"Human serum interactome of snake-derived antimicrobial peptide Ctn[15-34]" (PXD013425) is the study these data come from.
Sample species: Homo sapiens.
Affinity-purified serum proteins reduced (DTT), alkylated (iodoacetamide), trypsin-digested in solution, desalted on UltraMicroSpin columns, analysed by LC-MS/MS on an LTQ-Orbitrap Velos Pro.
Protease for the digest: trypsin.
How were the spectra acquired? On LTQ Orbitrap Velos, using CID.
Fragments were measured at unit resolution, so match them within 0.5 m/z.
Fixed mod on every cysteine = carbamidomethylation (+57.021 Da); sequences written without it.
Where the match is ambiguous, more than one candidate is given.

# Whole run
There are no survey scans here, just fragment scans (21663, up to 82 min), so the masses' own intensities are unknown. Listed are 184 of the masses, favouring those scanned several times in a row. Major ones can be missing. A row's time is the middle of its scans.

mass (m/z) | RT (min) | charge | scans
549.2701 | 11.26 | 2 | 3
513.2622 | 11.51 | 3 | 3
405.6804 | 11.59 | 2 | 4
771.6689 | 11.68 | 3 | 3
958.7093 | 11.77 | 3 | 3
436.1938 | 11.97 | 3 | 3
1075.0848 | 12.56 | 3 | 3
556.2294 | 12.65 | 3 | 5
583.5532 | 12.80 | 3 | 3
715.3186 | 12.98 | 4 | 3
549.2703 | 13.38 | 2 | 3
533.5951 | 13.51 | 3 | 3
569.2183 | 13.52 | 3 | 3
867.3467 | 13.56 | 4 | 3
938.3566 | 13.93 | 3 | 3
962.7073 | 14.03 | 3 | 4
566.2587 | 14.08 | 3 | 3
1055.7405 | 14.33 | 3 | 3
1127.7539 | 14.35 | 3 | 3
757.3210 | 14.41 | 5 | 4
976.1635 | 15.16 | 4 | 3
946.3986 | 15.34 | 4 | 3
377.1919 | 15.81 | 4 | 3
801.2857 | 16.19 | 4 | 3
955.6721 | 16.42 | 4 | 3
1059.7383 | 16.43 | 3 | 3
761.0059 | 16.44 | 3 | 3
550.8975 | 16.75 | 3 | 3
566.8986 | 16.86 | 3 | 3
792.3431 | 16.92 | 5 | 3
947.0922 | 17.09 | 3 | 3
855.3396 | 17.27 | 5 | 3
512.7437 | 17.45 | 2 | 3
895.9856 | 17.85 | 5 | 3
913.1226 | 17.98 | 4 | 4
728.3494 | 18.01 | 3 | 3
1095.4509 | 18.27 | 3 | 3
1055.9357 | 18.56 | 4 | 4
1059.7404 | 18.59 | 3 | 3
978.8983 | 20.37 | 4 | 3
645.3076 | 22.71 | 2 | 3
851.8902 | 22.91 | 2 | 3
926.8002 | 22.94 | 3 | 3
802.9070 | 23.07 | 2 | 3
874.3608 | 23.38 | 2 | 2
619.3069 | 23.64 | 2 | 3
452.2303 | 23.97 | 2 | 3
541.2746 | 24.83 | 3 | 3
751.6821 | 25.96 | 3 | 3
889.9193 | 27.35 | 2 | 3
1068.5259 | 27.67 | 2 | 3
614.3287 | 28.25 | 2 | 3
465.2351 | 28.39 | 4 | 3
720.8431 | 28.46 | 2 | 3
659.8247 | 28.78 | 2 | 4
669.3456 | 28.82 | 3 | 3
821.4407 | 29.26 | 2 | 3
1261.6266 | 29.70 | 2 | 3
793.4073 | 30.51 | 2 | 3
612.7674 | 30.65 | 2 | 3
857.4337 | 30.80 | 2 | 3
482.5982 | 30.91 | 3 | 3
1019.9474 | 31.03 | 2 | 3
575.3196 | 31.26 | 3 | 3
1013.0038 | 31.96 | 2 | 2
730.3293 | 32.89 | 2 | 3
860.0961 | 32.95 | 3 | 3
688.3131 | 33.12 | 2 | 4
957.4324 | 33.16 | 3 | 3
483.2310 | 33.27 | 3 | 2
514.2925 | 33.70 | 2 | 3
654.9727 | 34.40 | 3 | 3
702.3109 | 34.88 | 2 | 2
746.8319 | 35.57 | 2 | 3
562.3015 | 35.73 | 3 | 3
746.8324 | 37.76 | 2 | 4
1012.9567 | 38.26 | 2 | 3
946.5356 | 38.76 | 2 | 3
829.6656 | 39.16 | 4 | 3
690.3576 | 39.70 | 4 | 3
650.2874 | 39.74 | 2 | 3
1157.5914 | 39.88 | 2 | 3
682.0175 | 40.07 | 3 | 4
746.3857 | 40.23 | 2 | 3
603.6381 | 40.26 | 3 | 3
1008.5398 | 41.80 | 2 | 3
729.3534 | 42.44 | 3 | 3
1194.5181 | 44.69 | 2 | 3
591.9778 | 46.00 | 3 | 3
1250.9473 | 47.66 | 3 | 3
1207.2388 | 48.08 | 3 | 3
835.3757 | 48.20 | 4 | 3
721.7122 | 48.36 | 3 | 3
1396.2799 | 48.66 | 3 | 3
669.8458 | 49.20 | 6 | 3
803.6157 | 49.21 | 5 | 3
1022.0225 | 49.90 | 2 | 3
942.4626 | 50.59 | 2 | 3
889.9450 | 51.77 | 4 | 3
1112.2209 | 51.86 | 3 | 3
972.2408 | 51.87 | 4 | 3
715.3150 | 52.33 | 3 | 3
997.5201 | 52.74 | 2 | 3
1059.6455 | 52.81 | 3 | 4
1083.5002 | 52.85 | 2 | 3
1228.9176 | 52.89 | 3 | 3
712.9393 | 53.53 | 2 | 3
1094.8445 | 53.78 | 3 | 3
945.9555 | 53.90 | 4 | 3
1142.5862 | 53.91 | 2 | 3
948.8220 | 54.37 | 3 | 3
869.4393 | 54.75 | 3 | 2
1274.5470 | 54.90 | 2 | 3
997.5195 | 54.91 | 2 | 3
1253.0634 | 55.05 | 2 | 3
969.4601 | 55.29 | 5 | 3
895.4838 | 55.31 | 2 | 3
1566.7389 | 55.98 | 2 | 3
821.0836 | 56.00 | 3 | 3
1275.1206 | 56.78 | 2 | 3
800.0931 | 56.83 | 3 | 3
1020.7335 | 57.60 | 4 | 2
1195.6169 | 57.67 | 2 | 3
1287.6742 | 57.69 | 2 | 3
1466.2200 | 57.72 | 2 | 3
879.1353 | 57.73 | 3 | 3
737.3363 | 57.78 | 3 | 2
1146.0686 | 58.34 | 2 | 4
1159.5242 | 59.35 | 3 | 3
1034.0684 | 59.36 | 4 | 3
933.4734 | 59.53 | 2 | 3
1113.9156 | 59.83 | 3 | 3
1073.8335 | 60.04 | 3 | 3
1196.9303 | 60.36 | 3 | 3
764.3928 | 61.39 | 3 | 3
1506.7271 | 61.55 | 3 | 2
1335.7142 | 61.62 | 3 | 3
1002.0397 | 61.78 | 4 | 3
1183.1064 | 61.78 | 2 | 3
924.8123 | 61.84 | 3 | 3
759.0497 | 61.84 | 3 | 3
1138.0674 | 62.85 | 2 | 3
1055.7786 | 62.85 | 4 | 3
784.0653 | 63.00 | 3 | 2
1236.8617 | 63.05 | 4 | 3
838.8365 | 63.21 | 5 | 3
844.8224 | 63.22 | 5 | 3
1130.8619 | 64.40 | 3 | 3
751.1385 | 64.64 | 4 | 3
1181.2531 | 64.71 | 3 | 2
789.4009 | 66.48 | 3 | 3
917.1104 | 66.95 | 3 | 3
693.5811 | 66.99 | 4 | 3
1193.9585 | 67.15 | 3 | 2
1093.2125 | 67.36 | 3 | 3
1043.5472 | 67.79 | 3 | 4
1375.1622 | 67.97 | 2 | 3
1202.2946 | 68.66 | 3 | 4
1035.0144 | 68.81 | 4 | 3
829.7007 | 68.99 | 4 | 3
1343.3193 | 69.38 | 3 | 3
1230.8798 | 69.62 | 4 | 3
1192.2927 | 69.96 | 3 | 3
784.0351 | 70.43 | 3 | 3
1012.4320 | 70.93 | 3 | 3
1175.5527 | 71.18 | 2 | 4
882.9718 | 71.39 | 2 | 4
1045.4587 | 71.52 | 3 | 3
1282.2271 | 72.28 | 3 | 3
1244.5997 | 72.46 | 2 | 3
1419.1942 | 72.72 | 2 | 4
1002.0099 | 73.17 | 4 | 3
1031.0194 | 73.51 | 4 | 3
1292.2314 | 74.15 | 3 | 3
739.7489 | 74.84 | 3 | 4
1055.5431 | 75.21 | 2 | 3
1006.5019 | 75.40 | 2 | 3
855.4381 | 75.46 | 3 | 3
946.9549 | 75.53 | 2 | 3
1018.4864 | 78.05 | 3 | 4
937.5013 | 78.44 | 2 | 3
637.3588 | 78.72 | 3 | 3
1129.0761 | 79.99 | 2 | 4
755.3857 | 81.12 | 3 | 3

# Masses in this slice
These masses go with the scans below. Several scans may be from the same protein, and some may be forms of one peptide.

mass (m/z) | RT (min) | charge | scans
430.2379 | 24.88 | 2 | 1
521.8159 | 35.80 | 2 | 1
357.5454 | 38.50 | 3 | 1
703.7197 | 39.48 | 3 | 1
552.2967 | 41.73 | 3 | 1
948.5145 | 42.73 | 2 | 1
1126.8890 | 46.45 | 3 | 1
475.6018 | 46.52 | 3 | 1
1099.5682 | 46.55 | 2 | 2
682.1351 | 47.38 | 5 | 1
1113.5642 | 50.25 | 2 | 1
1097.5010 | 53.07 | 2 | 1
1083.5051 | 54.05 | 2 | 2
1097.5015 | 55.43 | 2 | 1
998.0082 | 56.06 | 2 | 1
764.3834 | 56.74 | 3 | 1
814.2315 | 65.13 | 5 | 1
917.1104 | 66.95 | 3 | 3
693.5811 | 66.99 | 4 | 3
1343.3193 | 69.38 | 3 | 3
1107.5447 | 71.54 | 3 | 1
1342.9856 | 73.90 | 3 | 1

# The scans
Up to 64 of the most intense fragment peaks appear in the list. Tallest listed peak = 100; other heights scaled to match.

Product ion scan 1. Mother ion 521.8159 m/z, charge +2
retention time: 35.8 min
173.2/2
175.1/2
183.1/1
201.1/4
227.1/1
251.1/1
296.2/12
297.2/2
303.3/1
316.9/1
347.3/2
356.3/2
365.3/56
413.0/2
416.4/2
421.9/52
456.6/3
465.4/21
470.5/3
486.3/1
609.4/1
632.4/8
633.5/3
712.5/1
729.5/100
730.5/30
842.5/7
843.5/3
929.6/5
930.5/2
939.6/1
Annotation: y(1) +R 175.1, y(2) +K 303.3, y(3) +L 416.4, y(5) +ES 632.4, y(6) +P 729.5, y(6)++ 365.3, y(7) +L 842.5, y(7)++ 421.9, y(8) +S 929.6, y(8)++ 465.4, b(2) +IS 201.1, y(6)-H2O++ 356.3, y(7)-H2O++ 413.0, b(2)-H2O 183.1, b(3)-H2O 296.2, b(6)-H2O 609.4, a(2) 173.2, y(5) iso1 633.5, y(6) iso1 730.5, y(7) iso1 843.5, y(8) iso1 930.5
Assignment: ISLPESLKR [almost certain, 99%]
Source protein: Complement C3 (C3, P01024)

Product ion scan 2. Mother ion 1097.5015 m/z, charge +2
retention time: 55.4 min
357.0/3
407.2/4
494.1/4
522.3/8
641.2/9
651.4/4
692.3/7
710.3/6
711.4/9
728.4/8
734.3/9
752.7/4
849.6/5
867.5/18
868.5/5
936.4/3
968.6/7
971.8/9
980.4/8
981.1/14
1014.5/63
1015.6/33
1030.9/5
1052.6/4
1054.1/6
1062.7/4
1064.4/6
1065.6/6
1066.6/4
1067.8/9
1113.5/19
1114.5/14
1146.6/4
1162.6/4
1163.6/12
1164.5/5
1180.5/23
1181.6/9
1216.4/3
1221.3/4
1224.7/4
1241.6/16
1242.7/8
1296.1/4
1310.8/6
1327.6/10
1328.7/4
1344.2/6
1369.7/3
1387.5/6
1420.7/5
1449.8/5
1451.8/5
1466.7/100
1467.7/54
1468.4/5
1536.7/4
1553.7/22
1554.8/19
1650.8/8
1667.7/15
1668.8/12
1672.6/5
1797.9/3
Annotation: y(4) 522.3, y(5) +E 651.4, y(7) +S[Formyl]T 867.5, y(8) +F 1014.5, y(9) +V 1113.5, y(10) +Q 1241.6, y(11) +Q 1369.7, y(12) +P 1466.7, y(13) +S 1553.7, y(14) +N 1667.7, y(16)++ +YE 980.4, b(5) 641.2, b(6) +S 728.4, b(10) 1180.5, b(11) +F 1327.6, b(14) +S[Formyl]TE 1672.6, y(10)-NH3 1224.7, y(12)-NH3 1449.8, y(13)-NH3 1536.7, y(14)-NH3 1650.8, b(6)-H2O 710.3, b(6)-NH3 711.4, b(8)-NH3 936.4, b(9)-NH3 1064.4, b(10)-H2O 1162.6, b(10)-NH3 1163.6, y(6)-H2O or y(12)++ 734.3, y(7) iso1 868.5, y(8) iso1 1015.6, y(9) iso1 1114.5, b(10)-NH3 iso1 1164.5, b(10) iso1 1181.6, y(10) iso1 1242.7, b(11) iso1 1328.7, y(12) iso1 1467.7, y(13) iso1 1554.8, y(14) iso1 1668.8
Assignment: AYYENSPQQVFS[Formyl]TEFEVK [more likely than not, 80%]; alternatively AYYENSPQQVFST[Formyl]EFEVK [less likely, 10%]
The peaks do not settle the modification site.
Source protein: Complement C3 (C3, P01024)

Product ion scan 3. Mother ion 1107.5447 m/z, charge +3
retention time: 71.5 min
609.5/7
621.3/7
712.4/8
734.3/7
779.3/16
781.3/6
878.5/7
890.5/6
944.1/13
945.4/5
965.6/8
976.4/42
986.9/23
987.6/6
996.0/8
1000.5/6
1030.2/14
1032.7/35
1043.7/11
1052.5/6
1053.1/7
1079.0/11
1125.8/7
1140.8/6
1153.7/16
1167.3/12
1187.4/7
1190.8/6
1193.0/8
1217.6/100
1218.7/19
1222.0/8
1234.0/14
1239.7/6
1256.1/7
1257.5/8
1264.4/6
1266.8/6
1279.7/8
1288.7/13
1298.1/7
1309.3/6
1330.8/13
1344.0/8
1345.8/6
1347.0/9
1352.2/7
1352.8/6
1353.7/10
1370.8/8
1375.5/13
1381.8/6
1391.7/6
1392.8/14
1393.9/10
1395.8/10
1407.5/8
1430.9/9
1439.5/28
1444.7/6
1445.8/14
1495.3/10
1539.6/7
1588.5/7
Annotation: y(6) 779.3, y(7) +V 878.5, y(10) +PEL 1217.6, y(10)++ 609.5, y(11) +I 1330.8, y(16)++ 976.4, y(17)++ +L 1032.7, y(20)++ +LGV 1167.3, y(23)++ +QNQ 1352.2, y(24)++ +S 1395.8, y(25)++ +S 1439.5, y(27)++ +SL 1539.6, b(12) 1257.5, b(13) +L 1370.8, b(18)++ 996.0, b(19)++ +I 1052.5, b(12)-H2O 1239.7, b(13)-NH3 1353.7, b(19)-H2O++ 1043.7, y(10) iso1 1218.7
Assignment: QDSLSSQNQLGVLPLSWDIPELVNM[Oxidation]GQWK and a sodium ion in place of a proton (+21.982 Da), position not fixed by the fragments [about even, 40%]
Source protein: Complement C3 (C3, P01024), if the peptide is right

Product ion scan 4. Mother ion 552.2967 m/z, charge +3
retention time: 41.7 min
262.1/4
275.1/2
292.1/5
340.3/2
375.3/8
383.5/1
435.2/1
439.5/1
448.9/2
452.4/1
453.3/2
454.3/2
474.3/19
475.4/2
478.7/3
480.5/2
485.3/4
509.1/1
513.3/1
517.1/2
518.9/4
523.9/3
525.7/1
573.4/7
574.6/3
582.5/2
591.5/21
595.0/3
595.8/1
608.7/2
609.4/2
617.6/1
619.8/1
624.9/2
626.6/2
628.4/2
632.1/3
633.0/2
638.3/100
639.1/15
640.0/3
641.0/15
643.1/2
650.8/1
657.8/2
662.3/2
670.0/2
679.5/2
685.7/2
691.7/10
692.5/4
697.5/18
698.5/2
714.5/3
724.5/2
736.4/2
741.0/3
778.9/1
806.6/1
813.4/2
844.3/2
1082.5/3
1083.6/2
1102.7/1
Annotation: y(2) +SR 262.1, y(3) +L 375.3, y(4) +V 474.3, y(5) +V 573.4, y(10)++ 523.9, b(4) 480.5, b(5) +E 609.4, b(6) +D 724.5, b(8)++ +GS[Formyl] 448.9, b(10) +GE 1082.5, b(11)++ +V 591.5, b(12)++ +V 641.0, b(13)++ +L 697.5, y(4) iso1 475.4, y(5) iso1 574.6, b(10) iso1 1083.6
Assignment: RIPIEDGS[Formyl]GEVVLSR [highly likely, 85%]
Source protein: Complement C3 (C3, P01024)

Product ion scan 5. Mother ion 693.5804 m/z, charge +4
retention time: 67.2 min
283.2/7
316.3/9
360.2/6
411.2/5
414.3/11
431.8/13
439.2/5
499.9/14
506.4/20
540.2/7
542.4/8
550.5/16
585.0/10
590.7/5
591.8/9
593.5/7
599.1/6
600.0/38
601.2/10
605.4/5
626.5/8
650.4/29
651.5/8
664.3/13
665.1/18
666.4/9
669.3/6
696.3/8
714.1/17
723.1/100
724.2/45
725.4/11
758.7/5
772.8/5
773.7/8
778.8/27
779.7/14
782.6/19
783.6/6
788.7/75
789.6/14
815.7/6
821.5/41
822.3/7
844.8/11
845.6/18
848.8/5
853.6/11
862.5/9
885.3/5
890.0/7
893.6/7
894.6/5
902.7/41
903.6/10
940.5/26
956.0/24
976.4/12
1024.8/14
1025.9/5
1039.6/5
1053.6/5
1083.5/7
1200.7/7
Annotation: none
Assignment: unidentified

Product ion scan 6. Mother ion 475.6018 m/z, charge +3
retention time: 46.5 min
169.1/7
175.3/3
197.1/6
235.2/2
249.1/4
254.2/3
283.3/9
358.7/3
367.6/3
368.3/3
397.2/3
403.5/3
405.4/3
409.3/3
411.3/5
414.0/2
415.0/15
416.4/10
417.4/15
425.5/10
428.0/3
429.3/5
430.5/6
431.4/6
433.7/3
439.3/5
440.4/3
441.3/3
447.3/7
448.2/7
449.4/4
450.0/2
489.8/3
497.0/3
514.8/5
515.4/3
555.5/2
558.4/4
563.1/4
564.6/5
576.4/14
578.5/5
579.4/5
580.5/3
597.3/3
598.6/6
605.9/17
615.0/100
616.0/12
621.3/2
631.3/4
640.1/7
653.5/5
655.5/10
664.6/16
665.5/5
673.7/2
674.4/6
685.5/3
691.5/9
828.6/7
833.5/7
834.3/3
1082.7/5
Annotation: y(4) 429.3, y(5) +F 576.4, y(6) +D 691.5, y(7)++ +H 415.0, y(9)++ +TV 514.8, y(10)++ +V 564.6, y(11)++ +T 615.0, y(12)++ +V 664.6, b(2) +PV 197.1, b(4) +TV 397.2, b(6) +TV 597.3, b(8)++ +HD 425.5, b(12)++ 640.1, y(11)-H2O++ 605.9, y(12)-H2O++ 655.5, b(8)-H2O++ 416.4
Assignment: PVTVTVHDFPGKK [almost certain, 99%]
Source protein: Complement C3 (C3, P01024)

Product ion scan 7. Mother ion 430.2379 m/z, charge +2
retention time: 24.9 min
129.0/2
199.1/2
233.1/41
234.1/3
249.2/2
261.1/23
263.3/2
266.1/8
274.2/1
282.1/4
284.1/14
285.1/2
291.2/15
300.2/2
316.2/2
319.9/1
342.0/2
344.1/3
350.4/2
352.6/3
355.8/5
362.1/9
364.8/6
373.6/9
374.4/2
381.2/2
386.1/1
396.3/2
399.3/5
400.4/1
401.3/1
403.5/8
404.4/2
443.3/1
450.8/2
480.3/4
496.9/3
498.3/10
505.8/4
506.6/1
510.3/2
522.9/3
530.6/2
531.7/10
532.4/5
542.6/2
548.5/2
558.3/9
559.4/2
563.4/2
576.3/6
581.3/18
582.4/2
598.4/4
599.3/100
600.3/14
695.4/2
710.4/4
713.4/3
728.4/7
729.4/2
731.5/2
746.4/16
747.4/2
Annotation: y(2) +HK 284.1, y(3) +N[Deamidated] 399.3, y(4) +V 498.3, y(5) +T 599.3, y(5)++ 300.2, y(6) +F 746.4, y(6)++ 373.6, b(2) +IF 261.1, b(3) +T 362.1, b(5) +VN[Deamidated] 576.3, b(6) +H 713.4, y(2)-H2O 266.1, y(4)-H2O 480.3, y(5)-H2O 581.3, y(5)-H2O++ 291.2, y(6)-H2O 728.4, b(3)-H2O 344.1, b(5)-H2O 558.3, b(6)-H2O 695.4, a(2) 233.1, y(3) iso1 400.4, b(5)-H2O iso1 559.4, y(5)-H2O iso1 582.4, y(5) iso1 600.3, y(6) iso1 747.4
Assignment: IFTVN[Deamidated]HK [almost certain, 99%]
Source protein: Complement C3 (C3, P01024)

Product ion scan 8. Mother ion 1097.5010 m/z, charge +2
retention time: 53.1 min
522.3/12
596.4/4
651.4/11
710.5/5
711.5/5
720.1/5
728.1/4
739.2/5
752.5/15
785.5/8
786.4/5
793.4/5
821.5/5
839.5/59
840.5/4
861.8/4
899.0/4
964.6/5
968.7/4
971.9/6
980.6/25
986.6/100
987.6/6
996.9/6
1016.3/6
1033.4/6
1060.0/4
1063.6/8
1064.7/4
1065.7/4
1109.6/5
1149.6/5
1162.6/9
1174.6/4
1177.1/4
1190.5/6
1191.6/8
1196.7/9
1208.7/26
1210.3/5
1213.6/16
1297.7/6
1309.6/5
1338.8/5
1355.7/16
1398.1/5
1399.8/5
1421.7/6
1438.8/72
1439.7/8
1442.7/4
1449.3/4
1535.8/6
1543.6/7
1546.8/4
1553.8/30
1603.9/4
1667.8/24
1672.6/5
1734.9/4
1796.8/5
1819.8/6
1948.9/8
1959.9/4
Annotation: y(4) 522.3, y(5) +E 651.4, y(6) +T 752.5, y(7) +S 839.5, y(8) +F 986.6, y(10) +QV 1213.6, y(12) +PQ 1438.8, y(12)++ 720.1, y(13) +S[Formyl] 1553.8, y(14) +N 1667.8, y(15) +E 1796.8, y(15)++ 899.0, y(16) +Y 1959.9, y(16)++ 980.6, b(9) 1109.6, b(10) +V 1208.7, b(11) +F 1355.7, b(12) +S 1442.7, b(14) +TE 1672.6, b(15) +F 1819.8, b(16) +E 1948.9, y(7)-H2O 821.5, y(10)-NH3 1196.7, y(12)-NH3 1421.7, y(13)-H2O 1535.8, b(6)-NH3 739.2, b(10)-H2O 1190.5, b(10)-NH3 1191.6, y(7) iso1 840.5, y(8) iso1 987.6, y(12) iso1 1439.7
Assignment: AYYENS[Formyl]PQQVFSTEFEVK [highly likely, 90%]
Source protein: Complement C3 (C3, P01024)

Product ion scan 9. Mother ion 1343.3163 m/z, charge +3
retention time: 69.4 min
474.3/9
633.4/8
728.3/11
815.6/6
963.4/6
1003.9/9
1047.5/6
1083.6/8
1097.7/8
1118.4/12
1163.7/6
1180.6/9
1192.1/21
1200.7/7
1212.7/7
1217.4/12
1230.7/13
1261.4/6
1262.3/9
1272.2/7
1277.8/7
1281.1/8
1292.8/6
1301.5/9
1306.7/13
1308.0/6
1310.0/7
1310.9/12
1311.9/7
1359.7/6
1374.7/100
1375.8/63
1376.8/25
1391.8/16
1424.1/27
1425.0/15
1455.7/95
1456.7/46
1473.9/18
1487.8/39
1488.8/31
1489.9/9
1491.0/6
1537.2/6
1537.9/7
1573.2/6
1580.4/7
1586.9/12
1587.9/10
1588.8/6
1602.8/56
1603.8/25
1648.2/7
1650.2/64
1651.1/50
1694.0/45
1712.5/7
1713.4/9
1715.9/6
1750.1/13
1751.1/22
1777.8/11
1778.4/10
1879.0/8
Annotation: y(4) 474.3, y(7) +IVE 815.6, y(11) 1277.8, y(12) +P 1374.7, y(13) +L 1487.8, y(14) +V 1586.9, y(15) +Y 1750.1, y(16) +E 1879.0, y(17)++ +K 1003.9, y(19)++ +EV 1118.4, y(20)++ +F 1192.1, y(22)++ +TE 1306.7, y(24)++ +FS 1424.1, y(26)++ +Q[Deamidated]V 1537.9, y(28)++ +PQ 1650.2, y(29)++ +S 1694.0, y(30)++ +N 1751.1, b(6) 728.3, b(30)++ 1777.8, b(10)-H2O 1163.7, y(13) iso1 1488.8, y(14) iso1 1587.9
Assignment: AYYENSPQQ[Deamidated]VFSTEFEVKEYVLPSFEVIVEPTEK selected as M+1 [less likely, 25%]; alternatively AYYENSPQ[Deamidated]QVFSTEFEVKEYVLPSFEVIVEPTEK selected as M+1 [less likely, 20%]; alternatively AYYENSPQ[Deamidated]Q[Deamidated]VFSTEFEVKEYVLPSFEVIVEPTEK [less likely, 10%]; alternatively AYYEN[Deamidated]SPQQ[Deamidated]VFSTEFEVKEYVLPSFEVIVEPTEK [less likely, 10%]
Source protein: Complement C3 (C3, P01024), if the peptide is right

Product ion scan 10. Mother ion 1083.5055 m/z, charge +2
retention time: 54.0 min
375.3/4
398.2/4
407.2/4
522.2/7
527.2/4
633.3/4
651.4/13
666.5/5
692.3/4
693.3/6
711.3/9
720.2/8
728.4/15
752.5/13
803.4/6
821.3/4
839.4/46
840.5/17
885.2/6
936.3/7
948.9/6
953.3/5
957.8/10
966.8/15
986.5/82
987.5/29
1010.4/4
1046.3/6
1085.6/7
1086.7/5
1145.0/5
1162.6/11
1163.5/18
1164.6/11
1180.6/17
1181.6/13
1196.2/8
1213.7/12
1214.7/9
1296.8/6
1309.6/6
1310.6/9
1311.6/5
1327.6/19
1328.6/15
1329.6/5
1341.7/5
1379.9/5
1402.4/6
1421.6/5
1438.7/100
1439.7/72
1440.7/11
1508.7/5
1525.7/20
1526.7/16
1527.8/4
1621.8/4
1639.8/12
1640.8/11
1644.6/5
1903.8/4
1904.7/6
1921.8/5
Relative to scan 8, the neutral mass is about 27.99 Da lighter. Shared peaks include scan 8's y(4), y(5), y(6), y(7), y(8), y(10), y(12) and y(12)++. Moved by the same mass: that scan's b(10) to 1180.6, b(11) to 1327.6, b(14) to 1644.6, y(13) to 1525.7, y(14) to 1639.8.
Annotation: y(3) +EVK 375.3, y(4) +F 522.2, y(5) +E 651.4, y(6) +T 752.5, y(7) +S 839.4, y(8) +F 986.5, y(9) +V 1085.6, y(10) +Q 1213.7, y(11) +Q 1341.7, y(12) +P 1438.7, y(12)++ 720.2, y(13) +S 1525.7, y(14) +N 1639.8, y(15)++ +E 885.2, y(16)++ +Y 966.8, b(3) +AYY 398.2, b(4) +E 527.2, b(6) +NS 728.4, b(8) +PQ 953.3, b(10) +QV 1180.6, b(11) +F 1327.6, b(14) +STE 1644.6, y(5)-H2O 633.3, y(7)-H2O 821.3, y(12)-NH3 1421.6, y(13)-NH3 1508.7, y(14)-H2O 1621.8, b(6)-NH3 711.3, b(8)-NH3 936.3, b(10)-H2O 1162.6, b(10)-NH3 1163.5, b(11)-H2O 1309.6, b(11)-NH3 1310.6, b(16)-NH3 1903.8, y(7) iso1 840.5, y(8) iso1 987.5, y(9) iso1 1086.7, b(10)-NH3 iso1 1164.6, b(10) iso1 1181.6, y(10) iso1 1214.7, b(11)-NH3 iso1 1311.6, b(11) iso1 1328.6, y(12) iso1 1439.7, y(13) iso1 1526.7, y(14) iso1 1640.8
Assignment: AYYENSPQQVFSTEFEVK [almost certain, 99%]
Source protein: Complement C3 (C3, P01024)

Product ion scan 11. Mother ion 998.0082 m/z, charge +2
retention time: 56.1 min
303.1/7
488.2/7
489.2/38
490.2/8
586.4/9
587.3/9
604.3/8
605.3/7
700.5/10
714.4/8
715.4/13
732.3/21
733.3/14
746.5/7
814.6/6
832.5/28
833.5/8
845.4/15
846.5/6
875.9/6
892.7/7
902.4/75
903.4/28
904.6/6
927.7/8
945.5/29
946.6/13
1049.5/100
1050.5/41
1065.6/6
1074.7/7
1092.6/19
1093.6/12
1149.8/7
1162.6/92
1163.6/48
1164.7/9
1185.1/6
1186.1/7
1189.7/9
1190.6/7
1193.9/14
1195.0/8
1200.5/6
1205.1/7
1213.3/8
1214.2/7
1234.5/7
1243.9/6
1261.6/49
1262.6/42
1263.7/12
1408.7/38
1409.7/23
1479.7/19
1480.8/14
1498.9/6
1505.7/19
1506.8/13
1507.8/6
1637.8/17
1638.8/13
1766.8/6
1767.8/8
Annotation: y(2) +QR 303.1, y(4) +GE 489.2, y(5) +D 604.3, y(6) +Q 732.3, y(7) +I 845.4, y(8) +G 902.4, y(9) +F 1049.5, y(10) +I 1162.6, y(11) +V 1261.6, y(12) +F 1408.7, y(13) +A 1479.7, y(15) +GT 1637.8, y(16) +E 1766.8, b(6) 586.4, b(7) +F 733.3, b(8) +V 832.5, b(9) +I 945.5, b(10) +F 1092.6, b(14) 1505.7, y(6)-H2O 714.4, b(7)-H2O 715.4, b(8)-H2O 814.6, b(10)-H2O 1074.7, y(4) iso1 490.2, b(8) iso1 833.5, y(7) iso1 846.5, y(8) iso1 903.4, b(9) iso1 946.6, y(9) iso1 1050.5, b(10) iso1 1093.6, y(10) iso1 1163.6, y(12) iso1 1409.7, y(13) iso1 1480.8, b(14) iso1 1506.8, y(15) iso1 1638.8, y(16) iso1 1767.8
Assignment: KVEGTAFVIFGIQDGEQR selected as M+1 [highly likely, 85%]
Source protein: Complement C3 (C3, P01024)

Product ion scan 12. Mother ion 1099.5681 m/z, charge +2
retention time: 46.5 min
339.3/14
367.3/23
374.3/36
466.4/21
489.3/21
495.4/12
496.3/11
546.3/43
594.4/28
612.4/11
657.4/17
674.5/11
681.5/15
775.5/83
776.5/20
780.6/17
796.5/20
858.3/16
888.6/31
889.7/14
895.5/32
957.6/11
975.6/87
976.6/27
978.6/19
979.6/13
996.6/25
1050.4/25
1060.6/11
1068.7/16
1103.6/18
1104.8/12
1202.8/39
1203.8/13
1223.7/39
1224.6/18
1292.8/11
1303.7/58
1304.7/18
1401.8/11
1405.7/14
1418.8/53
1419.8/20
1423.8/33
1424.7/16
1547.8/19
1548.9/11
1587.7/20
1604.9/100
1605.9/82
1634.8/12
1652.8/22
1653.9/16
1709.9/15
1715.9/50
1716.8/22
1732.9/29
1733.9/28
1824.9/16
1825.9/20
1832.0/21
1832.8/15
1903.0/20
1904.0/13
Annotation: y(4) 374.3, y(5) +D 489.3, y(6) +G 546.3, y(7) +Q 674.5, y(8) +T 775.5, y(9) +L 888.6, y(10) +S 975.6, y(11) +Q 1103.6, y(12) +V 1202.8, y(13) +T 1303.7, y(14) +D 1418.8, y(15) +E 1547.8, y(16) +G 1604.9, y(17) +Q 1732.9, y(18) +V 1832.0, y(19) +A 1903.0, y(21)++ +PV 1050.4, b(4) 367.3, b(5) +V 466.4, b(6) +Q 594.4, b(8) +GE 780.6, b(9) +D 895.5, b(10) +T 996.6, b(12) +VQ 1223.7, b(14) +SL 1423.8, b(16) +TQ 1652.8, b(17) +G 1709.9, b(18) +D 1824.9, y(7)-NH3 657.4, y(10)-H2O 957.6, y(14)-NH3 1401.8, y(16)-NH3 1587.7, y(17)-NH3 1715.9, b(10)-H2O 978.6, b(13)-H2O 1292.8, b(14)-H2O 1405.7, b(16)-H2O 1634.8, a(4) 339.3, y(8) iso1 776.5, y(9) iso1 889.7, y(10) iso1 976.6, y(11) iso1 1104.8, y(12) iso1 1203.8, b(12) iso1 1224.6, y(13) iso1 1304.7, y(14) iso1 1419.8, b(14) iso1 1424.7, y(15) iso1 1548.9, y(16) iso1 1605.9, b(16) iso1 1653.9, y(17)-NH3 iso1 1716.8, y(17) iso1 1733.9, b(18) iso1 1825.9, y(18) iso1 1832.8, y(19) iso1 1904.0
Assignment: VPVAVQGEDTVQSLTQGDGVAK [almost certain, 99%]
Source protein: Complement C3 (C3, P01024)

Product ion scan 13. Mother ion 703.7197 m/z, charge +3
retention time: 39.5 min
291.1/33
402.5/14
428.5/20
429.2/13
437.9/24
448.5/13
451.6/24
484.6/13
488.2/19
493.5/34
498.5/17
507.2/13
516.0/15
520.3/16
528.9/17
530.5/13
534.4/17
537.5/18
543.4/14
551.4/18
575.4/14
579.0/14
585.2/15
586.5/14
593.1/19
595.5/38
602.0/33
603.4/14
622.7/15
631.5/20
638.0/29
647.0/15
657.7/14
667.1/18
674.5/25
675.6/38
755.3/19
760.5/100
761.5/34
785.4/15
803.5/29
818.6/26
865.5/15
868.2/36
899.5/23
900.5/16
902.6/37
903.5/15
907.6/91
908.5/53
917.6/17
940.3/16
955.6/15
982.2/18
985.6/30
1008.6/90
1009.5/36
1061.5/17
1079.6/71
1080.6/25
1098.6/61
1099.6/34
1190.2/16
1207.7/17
Annotation: y(7) 760.5, y(8) +F 907.6, y(9) +T 1008.6, y(10) +A 1079.6, y(11) +Q 1207.7, b(5) 603.4, b(7) +VT 803.5, b(7)++ 402.5, b(8) +V 902.6, b(9)++ +Q 516.0, b(10)++ +A 551.4, b(11)++ +T 602.0, b(12)++ +F 675.6, b(16)++ 868.2, b(17)++ +V 917.6, b(18)++ +E 982.2, a(5) 575.4, a(6) 674.5, b(15)++ or y(15)-H2O++ 818.6, y(7) iso1 761.5, b(8) iso1 903.5, y(8) iso1 908.5, y(9) iso1 1009.5, y(10) iso1 1080.6
Assignment: GRNKFVTVQATFGTQVVEK [almost certain, 99%]
Source protein: Complement C3 (C3, P01024)

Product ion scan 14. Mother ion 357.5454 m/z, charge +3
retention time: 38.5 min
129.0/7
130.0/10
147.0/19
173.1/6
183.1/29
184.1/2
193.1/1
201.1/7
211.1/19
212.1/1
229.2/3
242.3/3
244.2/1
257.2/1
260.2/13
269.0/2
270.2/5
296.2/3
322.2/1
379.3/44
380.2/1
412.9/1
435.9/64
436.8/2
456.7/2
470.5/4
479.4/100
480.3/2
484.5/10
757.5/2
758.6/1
Annotation: y(6) 757.5, y(6)++ 379.3, y(7)++ +L 435.9, y(8)++ +S 479.4, b(2) +IS 201.1, y(8)-H2O++ 470.5, b(2)-H2O 183.1, b(3)-H2O 296.2, a(2) 173.1, y(6) iso1 758.6
Assignment: ISLPES[Formyl]LKR [about even, 40%]
Source protein: Complement C3 (C3, P01024), if the peptide is right

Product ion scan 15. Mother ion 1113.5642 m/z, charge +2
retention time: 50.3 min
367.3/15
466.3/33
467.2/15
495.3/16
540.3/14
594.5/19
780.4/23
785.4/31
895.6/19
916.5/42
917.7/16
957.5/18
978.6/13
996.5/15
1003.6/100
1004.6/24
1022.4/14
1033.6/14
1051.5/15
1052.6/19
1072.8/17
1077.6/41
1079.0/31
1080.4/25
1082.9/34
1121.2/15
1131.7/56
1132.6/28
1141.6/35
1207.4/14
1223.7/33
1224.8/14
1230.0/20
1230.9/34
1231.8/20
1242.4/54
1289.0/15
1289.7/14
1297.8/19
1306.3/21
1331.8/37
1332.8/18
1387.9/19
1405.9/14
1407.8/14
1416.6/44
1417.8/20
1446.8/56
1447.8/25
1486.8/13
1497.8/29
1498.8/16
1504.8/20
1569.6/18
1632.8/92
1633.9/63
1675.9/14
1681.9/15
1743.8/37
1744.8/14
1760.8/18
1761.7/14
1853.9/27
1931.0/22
Annotation: y(9) 916.5, y(10) +S 1003.6, y(11) +Q 1131.7, y(12) +V 1230.9, y(13) +T 1331.8, y(14) +D 1446.8, y(16) +GE 1632.8, y(17) +Q 1760.8, y(19) +AV 1931.0, b(4) 367.3, b(5) +V 466.3, b(6) +Q 594.5, b(8) +GE 780.4, b(9) +D 895.6, b(10) +T 996.5, b(12) +VQ 1223.7, y(8)-H2O 785.4, y(17)-NH3 1743.8, b(10)-H2O 978.6, b(11)-H2O 1077.6, b(14)-H2O 1405.9, y(10) iso1 1004.6, y(11) iso1 1132.6, b(12) iso1 1224.8, y(12) iso1 1231.8, y(13) iso1 1332.8, y(14) iso1 1447.8, y(16) iso1 1633.9, y(17)-NH3 iso1 1744.8, y(17) iso1 1761.7
Assignment: VPVAVQGEDTVQSLT[Formyl]QGDGVAK [less likely, 35%]
Source protein: Complement C3 (C3, P01024), if the peptide is right

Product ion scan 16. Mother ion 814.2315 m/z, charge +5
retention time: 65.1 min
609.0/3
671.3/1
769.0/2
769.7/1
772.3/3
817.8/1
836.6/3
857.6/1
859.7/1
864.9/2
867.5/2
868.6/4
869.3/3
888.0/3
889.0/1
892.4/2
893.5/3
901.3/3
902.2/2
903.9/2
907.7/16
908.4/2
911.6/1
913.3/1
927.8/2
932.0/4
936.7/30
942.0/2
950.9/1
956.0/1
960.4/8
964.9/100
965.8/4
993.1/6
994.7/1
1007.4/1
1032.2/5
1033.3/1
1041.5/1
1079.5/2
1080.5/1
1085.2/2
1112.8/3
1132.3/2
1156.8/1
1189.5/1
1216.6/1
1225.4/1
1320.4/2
Annotation: y(11)++ 609.0, y(19)++ 1032.2, b(9) 936.7, b(26)-H2O+++ 907.7
Assignment: VLLDGVQNPRAEDLVGKSLYVSATVILHSGSDMVQAER [highly likely, 90%]
Source protein: Complement C3 (C3, P01024)

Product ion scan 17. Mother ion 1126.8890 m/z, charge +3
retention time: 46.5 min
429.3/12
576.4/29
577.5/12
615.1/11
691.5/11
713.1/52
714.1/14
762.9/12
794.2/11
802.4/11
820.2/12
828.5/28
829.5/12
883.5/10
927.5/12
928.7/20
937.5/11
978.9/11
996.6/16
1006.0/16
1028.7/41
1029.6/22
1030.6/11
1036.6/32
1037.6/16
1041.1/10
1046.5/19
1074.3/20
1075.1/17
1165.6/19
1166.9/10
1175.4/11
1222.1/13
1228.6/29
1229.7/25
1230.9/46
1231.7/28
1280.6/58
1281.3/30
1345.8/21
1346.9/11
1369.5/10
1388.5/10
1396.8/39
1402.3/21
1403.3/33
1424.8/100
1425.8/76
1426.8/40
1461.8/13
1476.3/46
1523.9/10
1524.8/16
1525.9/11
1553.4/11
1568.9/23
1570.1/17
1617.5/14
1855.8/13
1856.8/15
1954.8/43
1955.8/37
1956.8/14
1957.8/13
Against scan 6, the neutral mass is about 1953.86 Da heavier. Shared peaks include that scan's y(4), y(5), y(6) and y(11)++. Moved by the same mass, divided by the ion's charge: that scan's b(8)++ to 1402.3 (b(26)++ here).
Annotation: y(4) 429.3, y(5) +F 576.4, y(6) +D 691.5, y(7) +H 828.5, y(8) +V 927.5, y(9) +T 1028.7, y(11) +TV 1228.6, y(11)++ 615.1, y(13) +PV 1424.8, y(13)++ 713.1, y(14) +V 1523.9, y(15)++ +D 820.2, y(20)++ 1074.3, y(23)++ +LEA 1230.9, y(24)++ +V 1280.6, y(25)++ +M 1345.8, y(29)++ 1568.9, y(29)+++ 1046.5, b(12) 1369.5, b(17) 1855.8, b(17)++ 928.7, b(18) +V 1954.8, b(26)++ 1402.3, y(19)-H2O++ 996.6, b(7)-H2O 802.4, y(5) iso1 577.5, y(7) iso1 829.5, y(9) iso1 1029.6, y(11) iso1 1229.7, y(13) iso1 1425.8, b(17) iso1 1856.8, b(18) iso1 1955.8
Assignment: LESEETMVLEAHDAQGDVPVTVTVHDFPGKK [almost certain, 99%]
Source protein: Complement C3 (C3, P01024)

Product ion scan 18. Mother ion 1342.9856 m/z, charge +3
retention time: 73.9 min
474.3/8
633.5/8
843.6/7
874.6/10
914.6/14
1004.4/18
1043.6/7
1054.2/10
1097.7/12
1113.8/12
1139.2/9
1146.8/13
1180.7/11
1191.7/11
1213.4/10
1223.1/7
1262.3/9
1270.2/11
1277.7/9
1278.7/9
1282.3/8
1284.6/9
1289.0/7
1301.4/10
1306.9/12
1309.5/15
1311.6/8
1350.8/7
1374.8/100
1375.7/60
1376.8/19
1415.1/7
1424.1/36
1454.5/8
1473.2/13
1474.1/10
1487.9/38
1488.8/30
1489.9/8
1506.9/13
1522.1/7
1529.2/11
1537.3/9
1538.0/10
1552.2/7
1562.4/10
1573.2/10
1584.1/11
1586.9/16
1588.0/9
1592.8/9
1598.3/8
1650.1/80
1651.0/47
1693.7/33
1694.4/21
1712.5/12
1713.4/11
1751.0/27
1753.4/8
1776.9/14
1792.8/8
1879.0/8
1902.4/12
Annotation: y(4) 474.3, y(8) 914.6, y(9) +E 1043.6, y(11) +SF 1277.7, y(12) +P 1374.8, y(13) +L 1487.9, y(14) +V 1586.9, y(16) +EY 1879.0, y(17)++ +K 1004.4, y(20)++ +FEV 1191.7, y(22)++ +TE 1306.9, y(24)++ +FS 1424.1, y(25)++ +V 1473.2, y(26)++ +Q 1537.3, y(28)++ +PQ 1650.1, y(29)++ +S 1693.7, b(10) 1180.7, b(19)++ 1139.2, b(21)++ +YV 1270.2, b(29)++ 1712.5, b(30)++ +E 1776.9, b(11)-H2O 1309.5, y(11) iso1 1278.7, y(12) iso1 1375.7, y(13) iso1 1488.8, y(14) iso1 1588.0
Assignment: AYYENSPQQVFSTEFEVKEYVLPSFEVIVEPTEK selected as M+1 [less likely, 35%]; alternatively AYYEN[Deamidated]SPQQVFSTEFEVKEYVLPSFEVIVEPTEK [less likely, 15%]; alternatively AYYENSPQ[Deamidated]QVFSTEFEVKEYVLPSFEVIVEPTEK [less likely, 15%]; alternatively AYYENSPQQ[Deamidated]VFSTEFEVKEYVLPSFEVIVEPTEK [less likely, 5%]
Source protein: Complement C3 (C3, P01024), if the peptide is right

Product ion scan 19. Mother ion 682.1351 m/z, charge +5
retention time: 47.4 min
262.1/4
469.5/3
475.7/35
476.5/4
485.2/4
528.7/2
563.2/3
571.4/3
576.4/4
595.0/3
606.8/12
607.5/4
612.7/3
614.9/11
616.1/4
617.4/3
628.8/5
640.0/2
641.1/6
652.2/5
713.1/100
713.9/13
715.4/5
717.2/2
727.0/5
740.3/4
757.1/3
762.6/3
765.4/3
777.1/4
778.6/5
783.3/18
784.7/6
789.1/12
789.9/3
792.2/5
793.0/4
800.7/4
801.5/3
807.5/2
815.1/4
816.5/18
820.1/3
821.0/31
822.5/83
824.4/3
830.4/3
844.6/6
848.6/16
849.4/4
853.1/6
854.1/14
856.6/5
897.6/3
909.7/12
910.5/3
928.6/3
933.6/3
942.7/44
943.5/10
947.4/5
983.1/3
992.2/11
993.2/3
Relative to scan 17, the neutral mass is about 27.99 Da heavier. Shared peaks include that scan's y(5), y(11)++ and y(13)++. Shifted by that mass, divided by the ion's charge: that scan's b(17)++ to 942.7.
Annotation: y(5) 576.4, y(11)++ 614.9, y(13)++ +PV 713.1, y(16)++ +GDV 848.6, y(23)+++ 821.0, y(24)+++ +V 854.1, b(6) 717.2, b(8) +MV 947.4, b(17)++ 942.7, b(18)++ +V 992.2, b(7)-H2O 830.4, y(22)+++ or b(14)-H2O++ 783.3
Assignment: LES[Formyl]EETMVLEAHDAQGDVPVTVTVHDFPGKK [about even, 50%]; alternatively [Formyl]-LESEETMVLEAHDAQGDVPVTVTVHDFPGKK [less likely, 25%]; alternatively LESEET[Formyl]MVLEAHDAQGDVPVTVTVHDFPGKK [less likely, 10%]
The peaks do not settle the modification site.
Source protein: Complement C3 (C3, P01024)

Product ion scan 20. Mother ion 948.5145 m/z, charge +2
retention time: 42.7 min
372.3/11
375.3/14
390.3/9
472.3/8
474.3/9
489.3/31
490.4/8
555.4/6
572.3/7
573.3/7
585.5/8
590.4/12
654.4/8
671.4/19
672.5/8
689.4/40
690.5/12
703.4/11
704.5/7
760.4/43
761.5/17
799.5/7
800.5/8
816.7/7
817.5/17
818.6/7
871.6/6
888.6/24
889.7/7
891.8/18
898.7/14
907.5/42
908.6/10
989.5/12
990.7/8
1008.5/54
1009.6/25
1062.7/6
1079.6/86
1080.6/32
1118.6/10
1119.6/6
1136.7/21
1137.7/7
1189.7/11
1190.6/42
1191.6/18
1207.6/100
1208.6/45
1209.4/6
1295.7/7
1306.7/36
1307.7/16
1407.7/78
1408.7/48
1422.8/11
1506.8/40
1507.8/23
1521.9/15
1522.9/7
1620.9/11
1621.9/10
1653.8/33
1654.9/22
Compared with scan 13, this peptide measures about 213.12 Da lighter. The peaks in common include that scan's y(7), y(8), y(9), y(10) and y(11). Moved by the same mass: that scan's b(5) to 390.3 (b(3) here), b(7) to 590.4 (b(5) here), b(8) to 689.4 (b(6) here).
Annotation: y(3) +VEK 375.3, y(4) +V 474.3, y(6) +TQ 703.4, y(7) +G 760.4, y(8) +F 907.5, y(9) +T 1008.5, y(10) +A 1079.6, y(11) +Q 1207.6, y(12) +V 1306.7, y(13) +T 1407.7, y(14) +V 1506.8, y(15) +F 1653.8, y(16)++ +K 891.8, b(3) +NKF 390.3, b(4) +V 489.3, b(5) +T 590.4, b(6) +V 689.4, b(7) +Q 817.5, b(8) +A 888.6, b(9) +T 989.5, b(10) +F 1136.7, b(13) +GTQ 1422.8, b(14) +V 1521.9, b(15) +V 1620.9, y(5)-NH3 585.5, y(11)-H2O 1189.7, y(11)-NH3 1190.6, b(3)-H2O 372.3, b(4)-NH3 472.3, b(5)-H2O 572.3, b(5)-NH3 573.3, b(6)-H2O 671.4, b(7)-H2O 799.5, b(7)-NH3 800.5, b(8)-NH3 871.6, b(10)-H2O 1118.6, b(4) iso1 490.4, b(6) iso1 690.5, y(7) iso1 761.5, b(7) iso1 818.6, b(8) iso1 889.7, y(8) iso1 908.6, b(9) iso1 990.7, y(9) iso1 1009.6, y(10) iso1 1080.6, b(10) iso1 1137.7, y(11)-NH3 iso1 1191.6, y(11) iso1 1208.6, y(12) iso1 1307.7, y(13) iso1 1408.7, y(14) iso1 1507.8, b(14) iso1 1522.9, b(15) iso1 1621.9, y(15) iso1 1654.9
Assignment: NKFVTVQATFGTQVVEK [almost certain, 99%]
Source protein: Complement C3 (C3, P01024)

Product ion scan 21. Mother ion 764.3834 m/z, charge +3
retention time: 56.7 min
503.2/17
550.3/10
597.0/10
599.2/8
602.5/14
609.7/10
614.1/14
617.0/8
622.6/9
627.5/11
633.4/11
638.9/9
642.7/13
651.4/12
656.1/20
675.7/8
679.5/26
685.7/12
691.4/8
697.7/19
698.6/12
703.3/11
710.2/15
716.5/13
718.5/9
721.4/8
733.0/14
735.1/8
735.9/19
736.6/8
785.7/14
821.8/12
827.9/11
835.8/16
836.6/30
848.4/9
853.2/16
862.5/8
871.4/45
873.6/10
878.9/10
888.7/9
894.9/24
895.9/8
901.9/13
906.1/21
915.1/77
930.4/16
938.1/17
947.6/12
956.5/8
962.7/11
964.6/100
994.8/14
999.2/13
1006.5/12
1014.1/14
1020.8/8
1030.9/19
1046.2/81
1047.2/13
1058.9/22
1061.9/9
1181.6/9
Annotation: y(4) 503.2, y(5) +V 602.5, y(7) +DM 848.4, y(12)++ 679.5, y(13)++ +I 735.9, y(15)++ +TV 835.8, y(16)++ +A 871.4, y(17)++ +S 915.1, y(18)++ +V 964.6, y(19)++ +Y 1046.2, b(5) 550.3, b(17)++ 894.9, b(19)++ +QA 994.8, b(20)++ +E 1058.9, y(16)-H2O++ 862.5, y(18)-NH3++ 956.5
Assignment: SLYVSATVILHSGS[Formyl]DMVQAER [about even, 60%]; alternatively SLYVSATVILHS[Formyl]GSDMVQAER [less likely, 30%]
The peaks do not settle the modification site.
Source protein: Complement C3 (C3, P01024)

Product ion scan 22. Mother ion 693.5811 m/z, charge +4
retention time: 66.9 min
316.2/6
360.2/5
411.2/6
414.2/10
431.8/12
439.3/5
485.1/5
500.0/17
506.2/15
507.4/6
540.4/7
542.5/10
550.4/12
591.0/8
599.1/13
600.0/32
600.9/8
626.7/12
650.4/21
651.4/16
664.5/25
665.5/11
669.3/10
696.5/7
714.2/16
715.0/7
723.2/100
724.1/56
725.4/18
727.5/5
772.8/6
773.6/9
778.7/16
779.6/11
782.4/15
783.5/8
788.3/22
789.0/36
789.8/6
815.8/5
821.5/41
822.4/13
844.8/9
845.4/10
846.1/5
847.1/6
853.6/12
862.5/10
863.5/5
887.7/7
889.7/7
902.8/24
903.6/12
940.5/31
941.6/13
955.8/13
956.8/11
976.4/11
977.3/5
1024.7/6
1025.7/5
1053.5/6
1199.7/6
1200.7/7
Annotation: none
Assignment: unassigned

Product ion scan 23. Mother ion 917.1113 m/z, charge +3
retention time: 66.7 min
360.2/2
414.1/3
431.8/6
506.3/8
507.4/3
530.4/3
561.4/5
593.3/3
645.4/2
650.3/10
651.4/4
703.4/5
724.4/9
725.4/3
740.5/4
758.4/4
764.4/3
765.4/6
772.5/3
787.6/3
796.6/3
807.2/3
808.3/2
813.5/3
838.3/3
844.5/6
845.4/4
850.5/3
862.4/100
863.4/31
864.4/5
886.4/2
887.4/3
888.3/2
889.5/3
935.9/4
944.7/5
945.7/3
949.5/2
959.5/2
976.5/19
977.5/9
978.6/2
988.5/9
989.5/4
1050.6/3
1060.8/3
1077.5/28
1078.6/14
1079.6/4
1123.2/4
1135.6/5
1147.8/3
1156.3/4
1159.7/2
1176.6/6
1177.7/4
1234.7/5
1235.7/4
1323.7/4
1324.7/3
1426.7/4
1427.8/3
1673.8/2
Annotation: y(4) 506.3, y(6) +GS 650.3, y(7) +D 765.4, y(8) +P 862.4, y(8)++ 431.8, y(9) +N 976.5, y(10) +T 1077.5, y(11) +V 1176.6, y(12) +F 1323.7, y(21)++ 1156.3, b(6) 724.4, b(12) 1426.7, b(13)++ +F 787.6, b(15)++ +VT 887.4, b(16)++ +N 944.7, b(18)++ +PD 1050.6, y(8)-H2O 844.5, y(9)-NH3 959.5, y(4) iso1 507.4, y(6) iso1 651.4, b(6) iso1 725.4, y(8) iso1 863.4, y(9) iso1 977.5, y(10) iso1 1078.6, y(11) iso1 1177.7, y(12) iso1 1324.7, b(12) iso1 1427.8
Assignment: YFKPGMPFDLMVFVTNPDGSPAYR [almost certain, 99%]
Source protein: Complement C3 (C3, P01024)

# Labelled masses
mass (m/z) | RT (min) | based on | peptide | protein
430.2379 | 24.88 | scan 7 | IFTVN[Deamidated]HK | C3
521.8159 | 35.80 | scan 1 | ISLPESLKR | C3
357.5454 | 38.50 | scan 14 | ISLPES[Formyl]LKR (only a guess) | C3, if the peptide is right
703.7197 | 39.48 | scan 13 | GRNKFVTVQATFGTQVVEK | C3
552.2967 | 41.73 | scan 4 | RIPIEDGS[Formyl]GEVVLSR | C3
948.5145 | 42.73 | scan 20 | NKFVTVQATFGTQVVEK | C3
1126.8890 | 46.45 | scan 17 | LESEETMVLEAHDAQGDVPVTVTVHDFPGKK | C3
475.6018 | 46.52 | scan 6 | PVTVTVHDFPGKK | C3
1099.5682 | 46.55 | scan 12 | VPVAVQGEDTVQSLTQGDGVAK | C3
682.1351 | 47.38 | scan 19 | LES[Formyl]EETMVLEAHDAQGDVPVTVTVHDFPGKK (site uncertain) | C3
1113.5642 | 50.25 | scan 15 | VPVAVQGEDTVQSLT[Formyl]QGDGVAK (only a guess) | C3, if the peptide is right
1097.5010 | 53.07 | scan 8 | AYYENS[Formyl]PQQVFSTEFEVK | C3
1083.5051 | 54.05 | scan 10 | AYYENSPQQVFSTEFEVK | C3
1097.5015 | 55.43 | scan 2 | AYYENSPQQVFS[Formyl]TEFEVK (site uncertain) | C3
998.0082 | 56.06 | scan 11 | KVEGTAFVIFGIQDGEQR selected as M+1 | C3
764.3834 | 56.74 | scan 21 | SLYVSATVILHSGS[Formyl]DMVQAER (site uncertain) | C3
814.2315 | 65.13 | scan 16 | VLLDGVQNPRAEDLVGKSLYVSATVILHSGSDMVQAER | C3
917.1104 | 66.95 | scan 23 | YFKPGMPFDLMVFVTNPDGSPAYR | C3
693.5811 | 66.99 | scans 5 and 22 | unknown | -
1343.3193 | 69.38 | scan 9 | AYYENSPQQ[Deamidated]VFSTEFEVKEYVLPSFEVIVEPTEK selected as M+1 (only a guess) | C3, if the peptide is right
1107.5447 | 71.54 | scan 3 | QDSLSSQNQLGVLPLSWDIPELVNM[Oxidation]GQWK and a sodium ion in place of a proton (+21.982 Da), position not fixed by the fragments (only a guess) | C3, if the peptide is right
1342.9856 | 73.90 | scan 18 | AYYENSPQQVFSTEFEVKEYVLPSFEVIVEPTEK selected as M+1 (only a guess) | C3, if the peptide is right

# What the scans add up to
- Scans 1, 2, 4, 6, 7, 8, 10, 11, 12, 13, 16, 17, 19, 20, 21 and 23: 13 peptides of Complement C3 (C3, P01024). These scans cover residues 36-66, 101-119, 149-155, 208-225, 264-304, 306-343 and 363-408 of its 1663 residues. Scans 3, 9, 14, 15 and 18 may belong here too.